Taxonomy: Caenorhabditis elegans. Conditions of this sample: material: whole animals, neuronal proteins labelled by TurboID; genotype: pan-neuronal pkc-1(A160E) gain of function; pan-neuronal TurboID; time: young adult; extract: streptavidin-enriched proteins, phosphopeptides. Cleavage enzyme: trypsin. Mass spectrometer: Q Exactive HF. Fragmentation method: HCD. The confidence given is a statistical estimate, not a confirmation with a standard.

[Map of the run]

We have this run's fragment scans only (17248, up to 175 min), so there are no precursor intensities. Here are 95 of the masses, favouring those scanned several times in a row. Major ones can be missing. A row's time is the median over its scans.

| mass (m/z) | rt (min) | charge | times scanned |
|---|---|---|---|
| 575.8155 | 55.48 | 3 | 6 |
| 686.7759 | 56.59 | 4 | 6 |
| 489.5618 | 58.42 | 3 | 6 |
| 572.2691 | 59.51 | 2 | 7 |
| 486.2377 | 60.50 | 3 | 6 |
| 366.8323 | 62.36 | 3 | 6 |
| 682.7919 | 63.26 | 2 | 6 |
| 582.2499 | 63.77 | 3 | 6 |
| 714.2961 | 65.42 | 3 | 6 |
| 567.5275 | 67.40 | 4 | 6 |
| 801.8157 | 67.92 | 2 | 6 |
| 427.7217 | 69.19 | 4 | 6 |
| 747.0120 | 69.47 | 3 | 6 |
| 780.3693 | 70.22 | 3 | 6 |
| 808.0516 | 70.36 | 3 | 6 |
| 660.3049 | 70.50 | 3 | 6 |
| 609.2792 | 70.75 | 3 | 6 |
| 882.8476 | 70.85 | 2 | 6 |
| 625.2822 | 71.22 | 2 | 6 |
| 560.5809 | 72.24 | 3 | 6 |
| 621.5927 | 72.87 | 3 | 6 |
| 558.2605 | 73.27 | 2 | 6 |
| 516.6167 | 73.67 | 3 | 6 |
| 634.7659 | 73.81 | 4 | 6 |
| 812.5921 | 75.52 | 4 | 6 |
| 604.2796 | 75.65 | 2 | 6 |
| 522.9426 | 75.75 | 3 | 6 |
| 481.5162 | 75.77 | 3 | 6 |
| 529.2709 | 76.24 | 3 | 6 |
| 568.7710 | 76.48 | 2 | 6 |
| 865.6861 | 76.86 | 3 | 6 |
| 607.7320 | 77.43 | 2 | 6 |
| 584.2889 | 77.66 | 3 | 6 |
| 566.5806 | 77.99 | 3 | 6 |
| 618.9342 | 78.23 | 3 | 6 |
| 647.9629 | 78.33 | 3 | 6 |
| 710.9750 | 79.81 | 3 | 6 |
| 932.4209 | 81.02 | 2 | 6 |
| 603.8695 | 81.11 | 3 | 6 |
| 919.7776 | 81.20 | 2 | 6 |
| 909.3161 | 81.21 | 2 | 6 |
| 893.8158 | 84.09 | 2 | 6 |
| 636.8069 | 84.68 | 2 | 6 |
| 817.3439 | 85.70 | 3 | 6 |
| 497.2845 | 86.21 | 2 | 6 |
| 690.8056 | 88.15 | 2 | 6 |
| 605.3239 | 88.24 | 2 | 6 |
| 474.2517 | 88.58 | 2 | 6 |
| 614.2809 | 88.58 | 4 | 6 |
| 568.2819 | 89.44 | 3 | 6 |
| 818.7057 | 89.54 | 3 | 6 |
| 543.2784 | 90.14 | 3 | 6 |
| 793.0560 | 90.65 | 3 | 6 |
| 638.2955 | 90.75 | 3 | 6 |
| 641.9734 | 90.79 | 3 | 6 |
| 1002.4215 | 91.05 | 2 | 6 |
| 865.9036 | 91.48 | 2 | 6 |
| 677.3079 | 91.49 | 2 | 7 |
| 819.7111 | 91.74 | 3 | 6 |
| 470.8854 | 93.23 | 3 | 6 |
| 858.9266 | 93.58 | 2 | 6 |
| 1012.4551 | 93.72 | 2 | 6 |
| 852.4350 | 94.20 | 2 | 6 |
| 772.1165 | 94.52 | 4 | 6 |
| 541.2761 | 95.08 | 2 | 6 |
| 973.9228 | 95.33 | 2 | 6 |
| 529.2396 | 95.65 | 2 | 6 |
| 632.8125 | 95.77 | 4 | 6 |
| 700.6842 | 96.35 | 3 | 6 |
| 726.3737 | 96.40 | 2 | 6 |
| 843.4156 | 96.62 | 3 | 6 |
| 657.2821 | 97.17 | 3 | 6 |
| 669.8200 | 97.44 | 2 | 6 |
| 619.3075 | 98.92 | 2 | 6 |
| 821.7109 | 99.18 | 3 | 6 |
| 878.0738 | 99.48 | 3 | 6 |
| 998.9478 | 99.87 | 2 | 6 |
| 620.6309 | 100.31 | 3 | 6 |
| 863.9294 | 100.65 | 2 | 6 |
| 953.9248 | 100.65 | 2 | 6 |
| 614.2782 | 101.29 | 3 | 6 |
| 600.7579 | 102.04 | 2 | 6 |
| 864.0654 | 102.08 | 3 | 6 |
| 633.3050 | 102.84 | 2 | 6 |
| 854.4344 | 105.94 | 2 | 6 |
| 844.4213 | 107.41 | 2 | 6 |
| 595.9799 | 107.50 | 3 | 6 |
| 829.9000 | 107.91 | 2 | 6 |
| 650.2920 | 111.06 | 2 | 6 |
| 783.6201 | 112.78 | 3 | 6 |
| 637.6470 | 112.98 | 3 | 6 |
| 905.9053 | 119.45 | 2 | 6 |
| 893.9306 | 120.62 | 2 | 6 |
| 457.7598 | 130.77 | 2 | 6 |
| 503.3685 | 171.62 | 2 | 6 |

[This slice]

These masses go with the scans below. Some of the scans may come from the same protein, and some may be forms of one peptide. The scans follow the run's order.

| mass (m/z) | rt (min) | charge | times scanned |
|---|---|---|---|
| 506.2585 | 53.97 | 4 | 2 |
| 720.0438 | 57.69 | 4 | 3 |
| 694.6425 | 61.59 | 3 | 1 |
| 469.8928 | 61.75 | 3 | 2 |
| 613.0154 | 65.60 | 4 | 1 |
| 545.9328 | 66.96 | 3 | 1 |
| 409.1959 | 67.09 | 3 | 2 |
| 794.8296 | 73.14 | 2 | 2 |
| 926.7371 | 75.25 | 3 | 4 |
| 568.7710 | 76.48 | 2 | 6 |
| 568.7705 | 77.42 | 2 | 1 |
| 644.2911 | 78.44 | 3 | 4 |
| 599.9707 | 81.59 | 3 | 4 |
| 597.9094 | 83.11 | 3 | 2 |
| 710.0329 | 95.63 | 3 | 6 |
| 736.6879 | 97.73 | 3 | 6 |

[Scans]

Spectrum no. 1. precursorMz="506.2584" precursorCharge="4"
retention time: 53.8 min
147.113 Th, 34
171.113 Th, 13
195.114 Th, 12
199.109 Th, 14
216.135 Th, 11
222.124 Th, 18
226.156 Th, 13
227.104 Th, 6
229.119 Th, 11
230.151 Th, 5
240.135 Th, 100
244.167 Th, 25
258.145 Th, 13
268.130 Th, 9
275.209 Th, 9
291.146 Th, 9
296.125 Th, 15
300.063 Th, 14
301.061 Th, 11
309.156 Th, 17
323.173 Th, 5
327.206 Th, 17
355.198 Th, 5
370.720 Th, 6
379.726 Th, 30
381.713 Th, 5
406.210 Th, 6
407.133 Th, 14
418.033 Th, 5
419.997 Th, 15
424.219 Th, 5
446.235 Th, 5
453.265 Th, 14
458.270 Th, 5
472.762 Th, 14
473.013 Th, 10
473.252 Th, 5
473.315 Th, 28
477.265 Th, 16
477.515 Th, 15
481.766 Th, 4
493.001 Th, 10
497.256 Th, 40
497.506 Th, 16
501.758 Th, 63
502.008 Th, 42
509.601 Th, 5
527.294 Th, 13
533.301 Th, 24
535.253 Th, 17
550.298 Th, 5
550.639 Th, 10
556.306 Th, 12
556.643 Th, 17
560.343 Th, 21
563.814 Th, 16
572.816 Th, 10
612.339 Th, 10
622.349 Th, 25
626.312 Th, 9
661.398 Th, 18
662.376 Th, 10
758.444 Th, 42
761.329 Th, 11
Matched peaks: -
Peptide call: not identified

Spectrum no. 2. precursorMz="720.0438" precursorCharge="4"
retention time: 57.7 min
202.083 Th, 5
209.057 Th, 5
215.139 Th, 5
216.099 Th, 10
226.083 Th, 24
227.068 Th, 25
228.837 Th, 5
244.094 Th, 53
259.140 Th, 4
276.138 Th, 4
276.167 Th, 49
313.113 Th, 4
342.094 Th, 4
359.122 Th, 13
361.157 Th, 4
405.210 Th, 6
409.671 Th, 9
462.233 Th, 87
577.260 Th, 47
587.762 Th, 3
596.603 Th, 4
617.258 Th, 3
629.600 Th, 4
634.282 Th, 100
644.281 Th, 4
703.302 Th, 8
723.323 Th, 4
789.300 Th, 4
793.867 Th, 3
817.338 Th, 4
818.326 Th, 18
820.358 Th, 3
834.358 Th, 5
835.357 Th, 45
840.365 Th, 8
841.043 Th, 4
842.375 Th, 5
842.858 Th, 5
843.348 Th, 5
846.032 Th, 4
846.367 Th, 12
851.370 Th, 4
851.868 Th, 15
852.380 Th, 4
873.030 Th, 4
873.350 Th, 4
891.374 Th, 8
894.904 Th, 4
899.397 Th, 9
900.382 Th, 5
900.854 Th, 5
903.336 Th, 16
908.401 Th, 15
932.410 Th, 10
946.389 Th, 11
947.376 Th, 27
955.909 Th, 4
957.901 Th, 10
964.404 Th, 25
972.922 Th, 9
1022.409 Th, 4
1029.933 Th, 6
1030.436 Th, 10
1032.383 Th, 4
Matched peaks: -
Peptide call: unassigned

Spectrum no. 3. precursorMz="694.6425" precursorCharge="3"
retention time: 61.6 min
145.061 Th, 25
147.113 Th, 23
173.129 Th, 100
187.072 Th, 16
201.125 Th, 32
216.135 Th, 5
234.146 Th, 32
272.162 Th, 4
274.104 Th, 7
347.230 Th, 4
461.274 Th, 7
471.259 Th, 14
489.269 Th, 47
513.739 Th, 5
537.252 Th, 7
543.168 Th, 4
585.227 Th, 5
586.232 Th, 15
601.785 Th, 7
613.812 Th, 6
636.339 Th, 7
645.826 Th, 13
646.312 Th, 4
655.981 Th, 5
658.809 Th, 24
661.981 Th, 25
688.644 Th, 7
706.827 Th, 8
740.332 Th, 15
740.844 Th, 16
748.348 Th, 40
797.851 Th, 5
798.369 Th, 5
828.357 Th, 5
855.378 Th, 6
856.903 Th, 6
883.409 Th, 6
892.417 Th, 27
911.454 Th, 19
Matched peaks:
ion	m/z
y1	147.113
y2	234.146
y5	489.269
y10^2+	586.232
b2	201.125
b3	272.162
b9	911.454
b13^2+	706.827
y2-H2O	216.135
y5-H2O	471.259
y10-H3PO4^2+	537.252
y16-H3PO4^2+	856.903
y17-H3PO4^2+	892.417
b14-H3PO4^2+	748.348
a2	173.129
precursor-H3PO4^3+	661.981
precursor-H2O^3+	688.644
Peptide call: SLAAEAPRDDRDDT(ph)PGTSK, probability 0.90
Source protein: Mortality factor related protein 1 (mrg-1, A7DTF0)

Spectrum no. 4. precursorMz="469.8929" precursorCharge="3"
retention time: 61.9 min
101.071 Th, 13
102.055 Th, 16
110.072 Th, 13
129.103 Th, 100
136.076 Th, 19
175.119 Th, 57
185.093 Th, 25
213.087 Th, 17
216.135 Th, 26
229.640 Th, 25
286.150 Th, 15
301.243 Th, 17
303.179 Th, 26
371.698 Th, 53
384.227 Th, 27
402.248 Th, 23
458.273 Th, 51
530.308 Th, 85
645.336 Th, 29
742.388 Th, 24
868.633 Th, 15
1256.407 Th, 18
Matched peaks:
ion	m/z
y1	175.119
y2	303.179
y3	402.248
y4	530.308
y5	645.336
y6	742.388
y6^2+	371.698
b2	216.135
y2-NH3	286.150
b4-H3PO4	384.227
internal PS	185.093
internal PD	213.087
imm. Q	101.071
Peptide call: SKS(ph)VPSPDQVQR, probability 0.60; SKSVPS(ph)PDQVQR, probability 0.30
The doubt is over which residue is modified.
Source protein: Intermediate Filament Organize (ifo-1, Q20330)

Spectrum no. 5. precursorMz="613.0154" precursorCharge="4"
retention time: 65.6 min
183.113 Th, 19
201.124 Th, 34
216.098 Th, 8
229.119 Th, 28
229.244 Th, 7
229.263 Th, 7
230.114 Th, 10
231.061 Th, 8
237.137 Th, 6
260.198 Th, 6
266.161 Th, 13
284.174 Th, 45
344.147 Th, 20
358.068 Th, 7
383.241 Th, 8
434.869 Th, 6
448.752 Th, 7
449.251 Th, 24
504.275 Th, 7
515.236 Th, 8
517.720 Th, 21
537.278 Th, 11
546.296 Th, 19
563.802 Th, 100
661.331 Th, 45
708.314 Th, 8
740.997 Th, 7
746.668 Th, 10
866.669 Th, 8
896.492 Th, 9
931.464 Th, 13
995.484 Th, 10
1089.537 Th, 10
Matched peaks:
ion	m/z
y2	284.174
y3	383.241
y5	661.331
y8	931.464
y10	1089.537
y14^3+	515.236
b2	229.119
b3	344.147
y2-H2O	266.161
a2	201.124
internal SAG	216.098
internal DD	231.061
internal VH	237.137
Peptide call: LDDAAS(ph)PRDHSDSAGNVDYVHK, probability 0.65; LDDAASPRDHS(ph)DSAGNVDYVHK, probability 0.20
The doubt is over which residue is modified.
Source protein: Intermediate Filament Organize (ifo-1, Q20330)

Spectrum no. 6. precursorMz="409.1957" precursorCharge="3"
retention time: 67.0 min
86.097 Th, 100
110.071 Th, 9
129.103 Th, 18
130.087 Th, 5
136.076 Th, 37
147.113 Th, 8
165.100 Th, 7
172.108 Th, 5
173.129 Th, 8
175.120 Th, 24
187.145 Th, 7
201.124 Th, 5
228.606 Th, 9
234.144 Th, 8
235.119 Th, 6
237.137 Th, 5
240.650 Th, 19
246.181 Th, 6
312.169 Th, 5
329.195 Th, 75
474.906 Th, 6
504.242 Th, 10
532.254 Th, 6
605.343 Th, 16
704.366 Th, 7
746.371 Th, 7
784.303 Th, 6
Matched peaks:
ion	m/z
y1	175.120
y3	329.195
y3^2+	165.100
y5	605.343
b6	784.303
y3-NH3	312.169
imm. L/I	86.097
imm. Y	136.076
Peptide call: ERS(ph)PAYIPGR, probability 0.90
Source protein: Trithorax group protein osa (CELE_F54A3.6, Q9N4J9)

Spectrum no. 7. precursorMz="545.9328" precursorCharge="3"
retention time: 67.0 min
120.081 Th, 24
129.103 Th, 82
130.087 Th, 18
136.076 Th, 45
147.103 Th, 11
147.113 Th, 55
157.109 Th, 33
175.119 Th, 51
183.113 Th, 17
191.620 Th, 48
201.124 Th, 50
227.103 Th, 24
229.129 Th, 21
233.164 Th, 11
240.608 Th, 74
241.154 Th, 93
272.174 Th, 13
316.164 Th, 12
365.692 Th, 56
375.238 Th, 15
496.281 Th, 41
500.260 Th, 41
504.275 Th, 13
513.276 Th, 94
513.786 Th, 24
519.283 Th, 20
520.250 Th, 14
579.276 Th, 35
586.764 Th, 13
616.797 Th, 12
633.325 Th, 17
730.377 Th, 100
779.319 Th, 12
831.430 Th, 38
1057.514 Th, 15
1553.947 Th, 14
Matched peaks:
ion	m/z
y1	175.119
y3	375.238
y4	504.275
y5	633.325
y6	730.377
y6^2+	365.692
y7	831.430
y9	1057.514
b2^2+	157.109
b3^2+	240.608
b4	579.276
y9-H2O^2+	520.250
b3-H3PO4^2+	191.620
b4-H3PO4^2+	241.154
precursor-H3PO4^3+	513.276
internal SI-H2O	183.113
internal SI	201.124
internal PE	227.103
Peptide call: RRS(ph)VPETPEESIR, probability 0.99
Source protein: Cullin-5 (cul-5, Q23639)

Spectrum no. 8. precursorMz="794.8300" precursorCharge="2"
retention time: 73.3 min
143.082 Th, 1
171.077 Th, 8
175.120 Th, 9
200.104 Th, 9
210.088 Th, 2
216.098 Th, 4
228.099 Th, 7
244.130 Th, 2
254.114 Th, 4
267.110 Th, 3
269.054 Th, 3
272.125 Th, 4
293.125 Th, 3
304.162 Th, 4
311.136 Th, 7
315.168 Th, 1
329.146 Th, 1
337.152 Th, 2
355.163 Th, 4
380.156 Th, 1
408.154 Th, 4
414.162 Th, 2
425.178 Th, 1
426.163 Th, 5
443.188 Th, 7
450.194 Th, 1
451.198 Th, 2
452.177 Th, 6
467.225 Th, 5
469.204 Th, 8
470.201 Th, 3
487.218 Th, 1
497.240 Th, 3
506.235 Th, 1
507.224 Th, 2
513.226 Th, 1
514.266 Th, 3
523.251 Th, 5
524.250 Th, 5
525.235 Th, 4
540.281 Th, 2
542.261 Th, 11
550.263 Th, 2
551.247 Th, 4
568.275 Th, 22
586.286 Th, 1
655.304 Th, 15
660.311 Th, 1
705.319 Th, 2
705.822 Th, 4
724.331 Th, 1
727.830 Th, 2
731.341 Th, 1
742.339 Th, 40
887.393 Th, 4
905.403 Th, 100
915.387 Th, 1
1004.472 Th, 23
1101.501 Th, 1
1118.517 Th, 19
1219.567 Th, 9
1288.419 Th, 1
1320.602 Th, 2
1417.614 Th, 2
Matched peaks:
ion	m/z
y1	175.120
y2	304.162
y3	467.225
y4	568.275
y5	655.304
y6	742.339
y7	905.403
y8	1004.472
y9	1118.517
y10	1219.567
y11	1320.602
b2	269.054
y4-H2O	550.263
y4-NH3	551.247
y6-H2O	724.331
y7-H2O	887.393
b2-H3PO4	171.077
b3-H3PO4	272.125
b5-H3PO4	487.218
b6-H3PO4	586.286
internal TN	216.098
internal TNV	315.168
Peptide call: TS(ph)TTNVYSSTYER, probability 0.75; T(ph)STTNVYSSTYER, probability 0.25
The doubt is over which residue is modified.
Source protein: Intermediate Filament Organize (ifo-1, Q20330)

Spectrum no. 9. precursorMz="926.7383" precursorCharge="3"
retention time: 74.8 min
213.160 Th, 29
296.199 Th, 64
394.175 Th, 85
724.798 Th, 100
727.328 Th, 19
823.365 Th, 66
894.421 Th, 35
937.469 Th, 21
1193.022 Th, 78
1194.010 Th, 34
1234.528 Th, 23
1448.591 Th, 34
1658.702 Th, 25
Matched peaks:
ion	m/z
y14	1448.591
y14^2+	724.798
y16	1658.702
y22^2+	1193.022
b2	213.160
b3	394.175
y23-H3PO4^2+	1234.528
b3-H3PO4	296.199
b8-H3PO4	894.421
internal PNEEEK	727.328
Peptide call: LVT(ph)PNEEEKPLPGEGDDNGESSEQK, probability 0.60
Source protein: BSD domain-containing protein (CELE_Y97E10AR.6, Q965R9), if the peptide is right

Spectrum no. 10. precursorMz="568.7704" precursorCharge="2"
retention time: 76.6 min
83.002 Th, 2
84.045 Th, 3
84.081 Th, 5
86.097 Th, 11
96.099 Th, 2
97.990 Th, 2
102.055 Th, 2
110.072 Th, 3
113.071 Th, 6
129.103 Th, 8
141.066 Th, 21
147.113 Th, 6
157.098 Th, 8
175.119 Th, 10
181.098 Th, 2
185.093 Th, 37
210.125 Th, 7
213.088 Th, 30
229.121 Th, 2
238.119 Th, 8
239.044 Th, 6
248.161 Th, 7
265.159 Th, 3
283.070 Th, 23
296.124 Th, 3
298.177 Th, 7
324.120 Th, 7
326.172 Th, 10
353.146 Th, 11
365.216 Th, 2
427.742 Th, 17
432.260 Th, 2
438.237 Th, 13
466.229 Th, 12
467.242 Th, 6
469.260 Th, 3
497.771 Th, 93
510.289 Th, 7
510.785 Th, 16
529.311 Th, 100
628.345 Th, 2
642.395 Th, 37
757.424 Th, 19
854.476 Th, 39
Matched peaks:
ion	m/z
y1	175.119
y4	432.260
y5	529.311
y5^2+	265.159
y6	642.395
y7	757.424
y8	854.476
y8^2+	427.742
b2	283.070
y9-H3PO4^2+	469.260
b2-H3PO4	185.093
internal PD	213.088
internal DI	229.121
internal PDI	326.172
imm. L/I	86.097
Peptide call: TT(ph)PDIPASVR, probability 0.95
Source protein: Ubiquitin carboxyl-terminal hydrolase (usp-5, A0A8D9I6U5)

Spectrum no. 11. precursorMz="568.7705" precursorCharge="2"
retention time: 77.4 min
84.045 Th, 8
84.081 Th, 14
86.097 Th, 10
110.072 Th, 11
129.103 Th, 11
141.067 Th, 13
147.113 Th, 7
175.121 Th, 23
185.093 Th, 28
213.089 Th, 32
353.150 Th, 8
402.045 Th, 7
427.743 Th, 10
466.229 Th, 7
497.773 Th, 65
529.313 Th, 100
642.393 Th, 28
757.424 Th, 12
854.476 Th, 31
The same precursor as scan 10. The peaks in common include that scan's y1, y5, y6, y7, y8 and y8^2+.
Matched peaks:
ion	m/z
y1	175.121
y5	529.313
y6	642.393
y7	757.424
y8	854.476
y8^2+	427.743
b2-H3PO4	185.093
internal PD	213.089
imm. L/I	86.097
Peptide call: TT(ph)PDIPASVR, probability 0.75; T(ph)TPDIPASVR, probability 0.25
The doubt is over which residue is modified.
Source protein: Ubiquitin carboxyl-terminal hydrolase (usp-5, A0A8D9I6U5)

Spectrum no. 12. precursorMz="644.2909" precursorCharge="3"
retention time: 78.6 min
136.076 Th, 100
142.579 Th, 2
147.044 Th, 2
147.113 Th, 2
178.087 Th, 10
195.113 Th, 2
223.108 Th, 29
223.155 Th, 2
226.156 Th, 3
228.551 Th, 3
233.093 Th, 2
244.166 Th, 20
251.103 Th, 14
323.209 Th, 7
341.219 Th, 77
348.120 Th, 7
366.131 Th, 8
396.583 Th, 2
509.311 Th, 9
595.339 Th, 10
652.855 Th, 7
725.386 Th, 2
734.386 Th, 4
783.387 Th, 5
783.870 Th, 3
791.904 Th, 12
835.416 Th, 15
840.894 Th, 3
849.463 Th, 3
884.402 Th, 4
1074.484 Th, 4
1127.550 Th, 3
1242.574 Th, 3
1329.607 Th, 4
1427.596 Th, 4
Matched peaks:
ion	m/z
y1	147.113
y2	244.166
y3	341.219
y5	509.311
y15^2+	840.894
y16^2+	884.402
b2	251.103
b3	366.131
y2-H2O	226.156
y3-H2O	323.209
y12-H3PO4^2+	595.339
y13-H3PO4^2+	652.855
y14-H3PO4^2+	734.386
y15-H3PO4^2+	791.904
y16-H3PO4^2+	835.416
b2-H2O	233.093
b3-H2O	348.120
a2	223.108
internal PP	195.113
imm. Y	136.076
Peptide call: YSDYDGTSRLPS(ph)PAPPK, probability 0.80; YSDYDGTS(ph)RLPSPAPPK, probability 0.10; YSDYDGT(ph)SRLPSPAPPK, probability 0.05
The doubt is over which residue is modified.
Source protein: Intermediate Filament Organize (ifo-1, Q20330)

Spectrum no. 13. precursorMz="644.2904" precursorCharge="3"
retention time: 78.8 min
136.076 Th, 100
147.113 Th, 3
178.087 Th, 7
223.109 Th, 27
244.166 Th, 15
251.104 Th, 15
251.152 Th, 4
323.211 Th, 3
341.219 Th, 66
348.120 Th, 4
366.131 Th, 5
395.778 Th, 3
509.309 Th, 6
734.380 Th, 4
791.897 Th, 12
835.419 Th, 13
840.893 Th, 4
Matched peaks:
ion	m/z
y1	147.113
y2	244.166
y3	341.219
y5	509.309
y15^2+	840.893
b2	251.104
b3	366.131
y3-H2O	323.211
y14-H3PO4^2+	734.380
y15-H3PO4^2+	791.897
y16-H3PO4^2+	835.419
b3-H2O	348.120
a2	223.109
imm. Y	136.076
Peptide call: YSDYDGTSRLPS(ph)PAPPK, probability 0.70; YSDYDGTS(ph)RLPSPAPPK, probability 0.15
The doubt is over which residue is modified.
Source protein: Intermediate Filament Organize (ifo-1, Q20330)

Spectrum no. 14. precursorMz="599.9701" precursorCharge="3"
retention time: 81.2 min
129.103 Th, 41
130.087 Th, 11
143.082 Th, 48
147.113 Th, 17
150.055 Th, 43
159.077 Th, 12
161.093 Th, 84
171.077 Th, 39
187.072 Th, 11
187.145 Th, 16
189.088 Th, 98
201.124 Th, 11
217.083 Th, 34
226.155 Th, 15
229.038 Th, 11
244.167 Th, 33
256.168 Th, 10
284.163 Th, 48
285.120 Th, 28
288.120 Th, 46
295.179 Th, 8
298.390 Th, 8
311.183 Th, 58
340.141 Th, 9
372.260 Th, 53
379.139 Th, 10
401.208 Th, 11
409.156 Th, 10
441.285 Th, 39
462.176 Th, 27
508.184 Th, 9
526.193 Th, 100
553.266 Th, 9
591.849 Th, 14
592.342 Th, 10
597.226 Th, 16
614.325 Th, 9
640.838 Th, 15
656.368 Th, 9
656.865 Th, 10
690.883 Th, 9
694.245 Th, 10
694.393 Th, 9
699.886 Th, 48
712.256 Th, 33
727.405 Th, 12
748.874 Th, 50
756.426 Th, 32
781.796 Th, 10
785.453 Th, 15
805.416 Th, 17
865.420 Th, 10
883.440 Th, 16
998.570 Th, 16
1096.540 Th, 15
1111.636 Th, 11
Matched peaks:
ion	m/z
y1	147.113
y3	372.260
y7	883.440
y9	1096.540
y11^2+	640.838
y13^2+	748.874
y14^2+	805.416
b2	189.088
y1-H2O	129.103
y1-NH3	130.087
y4-H3PO4	441.285
y7-H3PO4	785.453
y7-H2O	865.420
y9-H3PO4	998.570
y11-H3PO4^2+	591.849
y12-H3PO4^2+	656.368
y13-H3PO4^2+	699.886
y14-H3PO4^2+	756.426
b2-H2O	171.077
b3-H2O	284.163
a2	161.093
internal LS	201.124
internal SE	217.083
internal PK	226.155
internal SEA	288.120
y12-H3PO4^2+ isotope	656.865
Peptide call: STLSEALNVDTKS(ph)PKK, probability 0.98
Source protein: BSD domain-containing protein (CELE_Y97E10AR.6, Q965R9)

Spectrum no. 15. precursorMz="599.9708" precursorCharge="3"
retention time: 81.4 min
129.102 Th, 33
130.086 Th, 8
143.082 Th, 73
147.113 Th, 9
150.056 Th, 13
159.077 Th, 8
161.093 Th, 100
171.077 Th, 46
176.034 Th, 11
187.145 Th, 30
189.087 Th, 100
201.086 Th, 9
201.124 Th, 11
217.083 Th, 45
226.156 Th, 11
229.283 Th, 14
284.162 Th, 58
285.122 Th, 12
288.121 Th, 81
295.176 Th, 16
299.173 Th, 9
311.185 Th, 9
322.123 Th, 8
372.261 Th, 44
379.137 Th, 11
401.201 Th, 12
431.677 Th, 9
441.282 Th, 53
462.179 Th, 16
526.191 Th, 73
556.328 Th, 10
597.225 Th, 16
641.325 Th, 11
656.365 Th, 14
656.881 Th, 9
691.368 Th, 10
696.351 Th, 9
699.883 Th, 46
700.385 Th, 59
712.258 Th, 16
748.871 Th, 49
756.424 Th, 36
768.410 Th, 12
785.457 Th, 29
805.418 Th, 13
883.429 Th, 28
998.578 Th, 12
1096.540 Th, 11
Same precursor as scan 14 and at about the same time. Recurring here: that scan's b2, y1, y3, y7, y9, y13^2+ and y14^2+.
Matched peaks:
ion	m/z
y1	147.113
y3	372.261
y6	768.410
y7	883.429
y9	1096.540
y13^2+	748.871
y14^2+	805.418
b2	189.087
y1-H2O	129.102
y1-NH3	130.086
y4-H3PO4	441.282
y7-H3PO4	785.457
y10-H3PO4^2+	556.328
y12-H3PO4^2+	656.365
y12-H2O^2+	696.351
y13-H3PO4^2+	699.883
y14-H3PO4^2+	756.424
b2-H2O	171.077
b3-H2O	284.162
a2	161.093
internal EA	201.086
internal LS	201.124
internal SE	217.083
internal PK	226.156
internal SEA	288.121
internal ALN	299.173
internal LSEA	401.201
y13-H3PO4^2+ isotope	700.385
Peptide call: STLSEALNVDTKS(ph)PKK, probability 0.98
Source protein: BSD domain-containing protein (CELE_Y97E10AR.6, Q965R9)

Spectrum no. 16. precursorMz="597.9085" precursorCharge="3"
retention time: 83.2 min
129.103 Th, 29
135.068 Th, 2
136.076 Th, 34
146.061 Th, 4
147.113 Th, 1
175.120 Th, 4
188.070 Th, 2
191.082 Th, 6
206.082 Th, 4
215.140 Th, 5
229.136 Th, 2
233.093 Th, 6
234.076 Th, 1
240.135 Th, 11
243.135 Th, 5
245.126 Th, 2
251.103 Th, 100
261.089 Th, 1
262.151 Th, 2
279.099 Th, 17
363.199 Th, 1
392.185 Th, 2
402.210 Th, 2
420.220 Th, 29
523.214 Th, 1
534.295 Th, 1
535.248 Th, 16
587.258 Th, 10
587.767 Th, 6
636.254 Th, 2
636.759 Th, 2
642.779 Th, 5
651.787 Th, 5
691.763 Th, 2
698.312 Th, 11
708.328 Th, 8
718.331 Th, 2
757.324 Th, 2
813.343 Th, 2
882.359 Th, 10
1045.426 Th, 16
Matched peaks:
ion	m/z
y1	175.120
y2	262.151
y3	363.199
y4	420.220
y5	535.248
y6	698.312
y7	813.343
y10^2+	636.254
y12^2+	757.324
b2	279.099
b3	392.185
y2-NH3	245.126
y4-H2O	402.210
y8-H3PO4	882.359
y9-H3PO4	1045.426
y9-H3PO4^2+	523.214
y10-H3PO4^2+	587.258
y11-H3PO4^2+	651.787
y11-H2O^2+	691.763
y12-H3PO4^2+	708.328
b2-H2O	261.089
a2	251.103
internal LE-CO	215.140
internal LE	243.135
internal YLEK	534.295
imm. Y	136.076
y10^2+ isotope	636.759
Peptide call: DYLEKYS(ph)DYDGTSR, probability 0.99
Source protein: Intermediate Filament Organize (ifo-1, Q20330)

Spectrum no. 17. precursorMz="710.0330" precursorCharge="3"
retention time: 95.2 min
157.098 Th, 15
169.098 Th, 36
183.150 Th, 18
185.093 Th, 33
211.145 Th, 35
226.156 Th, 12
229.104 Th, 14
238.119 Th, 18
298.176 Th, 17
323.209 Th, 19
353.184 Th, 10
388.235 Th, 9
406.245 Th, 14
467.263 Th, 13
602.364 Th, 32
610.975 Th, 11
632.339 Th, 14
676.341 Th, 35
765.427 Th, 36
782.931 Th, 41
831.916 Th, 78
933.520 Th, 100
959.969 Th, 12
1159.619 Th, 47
Matched peaks:
ion	m/z
y5	602.364
y6	765.427
y8	933.520
y8^2+	467.263
y10	1159.619
y14^2+	831.916
y16^3+	610.975
b2	211.145
b3	298.176
y14-H3PO4^2+	782.931
a2	183.150
internal PS-CO	157.098
internal PA	169.098
internal PS	185.093
internal PK	226.156
internal PPK	323.209
internal PSPA	353.184
Peptide call: LPSPAPPKT(ph)PEPAYTVLNR, probability 0.90
Source protein: Intermediate Filament Organize (ifo-1, Q20330)

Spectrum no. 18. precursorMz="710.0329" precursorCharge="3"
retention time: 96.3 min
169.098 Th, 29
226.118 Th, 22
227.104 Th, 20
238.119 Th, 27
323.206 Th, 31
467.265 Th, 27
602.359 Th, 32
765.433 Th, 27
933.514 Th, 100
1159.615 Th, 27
Matched peaks:
ion	m/z
y5	602.359
y6	765.433
y8	933.514
y8^2+	467.265
y10	1159.615
internal PA	169.098
internal PE	227.104
internal PPK	323.206
Peptide call: LPS(ph)PAPPKTPEPAYTVLNR, probability 0.40; LPSPAPPKT(ph)PEPAYTVLNR, probability 0.20
The doubt is over which residue is modified.
Source protein: Intermediate Filament Organize (ifo-1, Q20330), if the peptide is right

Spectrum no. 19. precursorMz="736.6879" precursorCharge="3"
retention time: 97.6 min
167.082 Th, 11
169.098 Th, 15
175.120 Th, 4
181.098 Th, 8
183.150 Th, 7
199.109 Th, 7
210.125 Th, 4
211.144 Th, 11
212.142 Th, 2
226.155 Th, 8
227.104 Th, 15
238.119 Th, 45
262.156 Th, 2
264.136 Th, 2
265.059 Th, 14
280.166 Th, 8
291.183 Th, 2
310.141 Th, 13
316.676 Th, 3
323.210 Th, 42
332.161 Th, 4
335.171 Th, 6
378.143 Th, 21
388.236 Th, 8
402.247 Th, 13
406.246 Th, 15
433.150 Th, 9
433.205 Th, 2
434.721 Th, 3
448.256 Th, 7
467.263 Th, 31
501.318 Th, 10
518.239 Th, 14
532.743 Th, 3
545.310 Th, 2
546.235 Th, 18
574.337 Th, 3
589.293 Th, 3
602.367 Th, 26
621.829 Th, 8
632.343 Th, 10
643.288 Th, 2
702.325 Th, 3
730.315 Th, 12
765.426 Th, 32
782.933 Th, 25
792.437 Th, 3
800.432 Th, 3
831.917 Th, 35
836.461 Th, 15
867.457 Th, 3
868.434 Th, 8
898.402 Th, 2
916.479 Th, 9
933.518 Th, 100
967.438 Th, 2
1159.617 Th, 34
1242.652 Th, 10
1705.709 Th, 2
Relative to scan 17, the neutral mass is about 79.96 Da heavier. Shared peaks include scan 17's b2, y5, y6, y8, y8^2+, y10 and y14^2+. Shifted by that mass: that scan's b3 to 378.143.
Matched peaks:
ion	m/z
y1	175.120
y3	402.247
y4	501.318
y5	602.367
y6	765.426
y7	836.461
y8	933.518
y8^2+	467.263
y10	1159.617
y14^2+	831.917
b2	211.144
b3	378.143
b5	546.235
b6	643.288
b8	868.434
b8^2+	434.721
y11-H3PO4	1242.652
y11-H3PO4^2+	621.829
y14-H3PO4^2+	782.933
b3-H3PO4	280.166
b5-H3PO4	448.256
b6-H3PO4	545.310
b11-H3PO4^2+	589.293
a2	183.150
a5	518.239
internal PA	169.098
internal PE-CO	199.109
internal PK	226.155
internal PE	227.104
internal PS(ph)	265.059
internal PPK	323.210
internal PAY	332.161
internal PS(ph)PA	433.150
internal PPKT(ph)PE	730.315
Peptide call: LPS(ph)PAPPKT(ph)PEPAYTVLNR, probability 0.98
Source protein: Intermediate Filament Organize (ifo-1, Q20330)

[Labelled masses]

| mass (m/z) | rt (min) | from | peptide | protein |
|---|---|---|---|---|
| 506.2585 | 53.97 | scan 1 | no label | - |
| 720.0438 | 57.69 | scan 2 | no label | - |
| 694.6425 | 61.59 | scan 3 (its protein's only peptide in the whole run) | SLAAEAPRDDRDDT(ph)PGTSK | mrg-1 (rests on one peptide) |
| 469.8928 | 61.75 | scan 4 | SKS(ph)VPSPDQVQR (site uncertain) | ifo-1 |
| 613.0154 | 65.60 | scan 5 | LDDAAS(ph)PRDHSDSAGNVDYVHK (site uncertain) | ifo-1 |
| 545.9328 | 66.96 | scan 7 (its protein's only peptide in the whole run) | RRS(ph)VPETPEESIR | cul-5 (rests on one peptide) |
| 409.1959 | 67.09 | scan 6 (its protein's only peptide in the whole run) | ERS(ph)PAYIPGR | Trithorax group protein osa (Q9N4J9) (rests on one peptide) |
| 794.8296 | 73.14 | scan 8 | TS(ph)TTNVYSSTYER (site uncertain) | ifo-1 |
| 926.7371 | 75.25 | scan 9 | LVT(ph)PNEEEKPLPGEGDDNGESSEQK (uncertain) | BSD domain-containing protein (Q965R9), if the peptide is right |
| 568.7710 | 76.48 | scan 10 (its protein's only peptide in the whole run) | TT(ph)PDIPASVR | usp-5 (rests on one peptide) |
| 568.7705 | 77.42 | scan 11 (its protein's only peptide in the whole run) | TT(ph)PDIPASVR (site uncertain) | usp-5 (rests on one peptide) |
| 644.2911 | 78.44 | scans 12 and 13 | YSDYDGTSRLPS(ph)PAPPK (site uncertain) | ifo-1 |
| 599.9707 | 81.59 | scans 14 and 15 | STLSEALNVDTKS(ph)PKK | BSD domain-containing protein (Q965R9) |
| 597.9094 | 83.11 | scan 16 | DYLEKYS(ph)DYDGTSR | ifo-1 |
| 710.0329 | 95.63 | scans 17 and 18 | LPSPAPPKT(ph)PEPAYTVLNR | ifo-1 |
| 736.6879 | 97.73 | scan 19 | LPS(ph)PAPPKT(ph)PEPAYTVLNR | ifo-1 |

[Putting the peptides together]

- Scans 4, 5, 8, 12, 13, 16, 17 and 19: 6 peptides of Intermediate Filament Organize (ifo-1, Q20330). These scans cover residues 78-89, 330-342, 393-425 and 822-843 of its 1292 residues. Scan 18 may belong here too.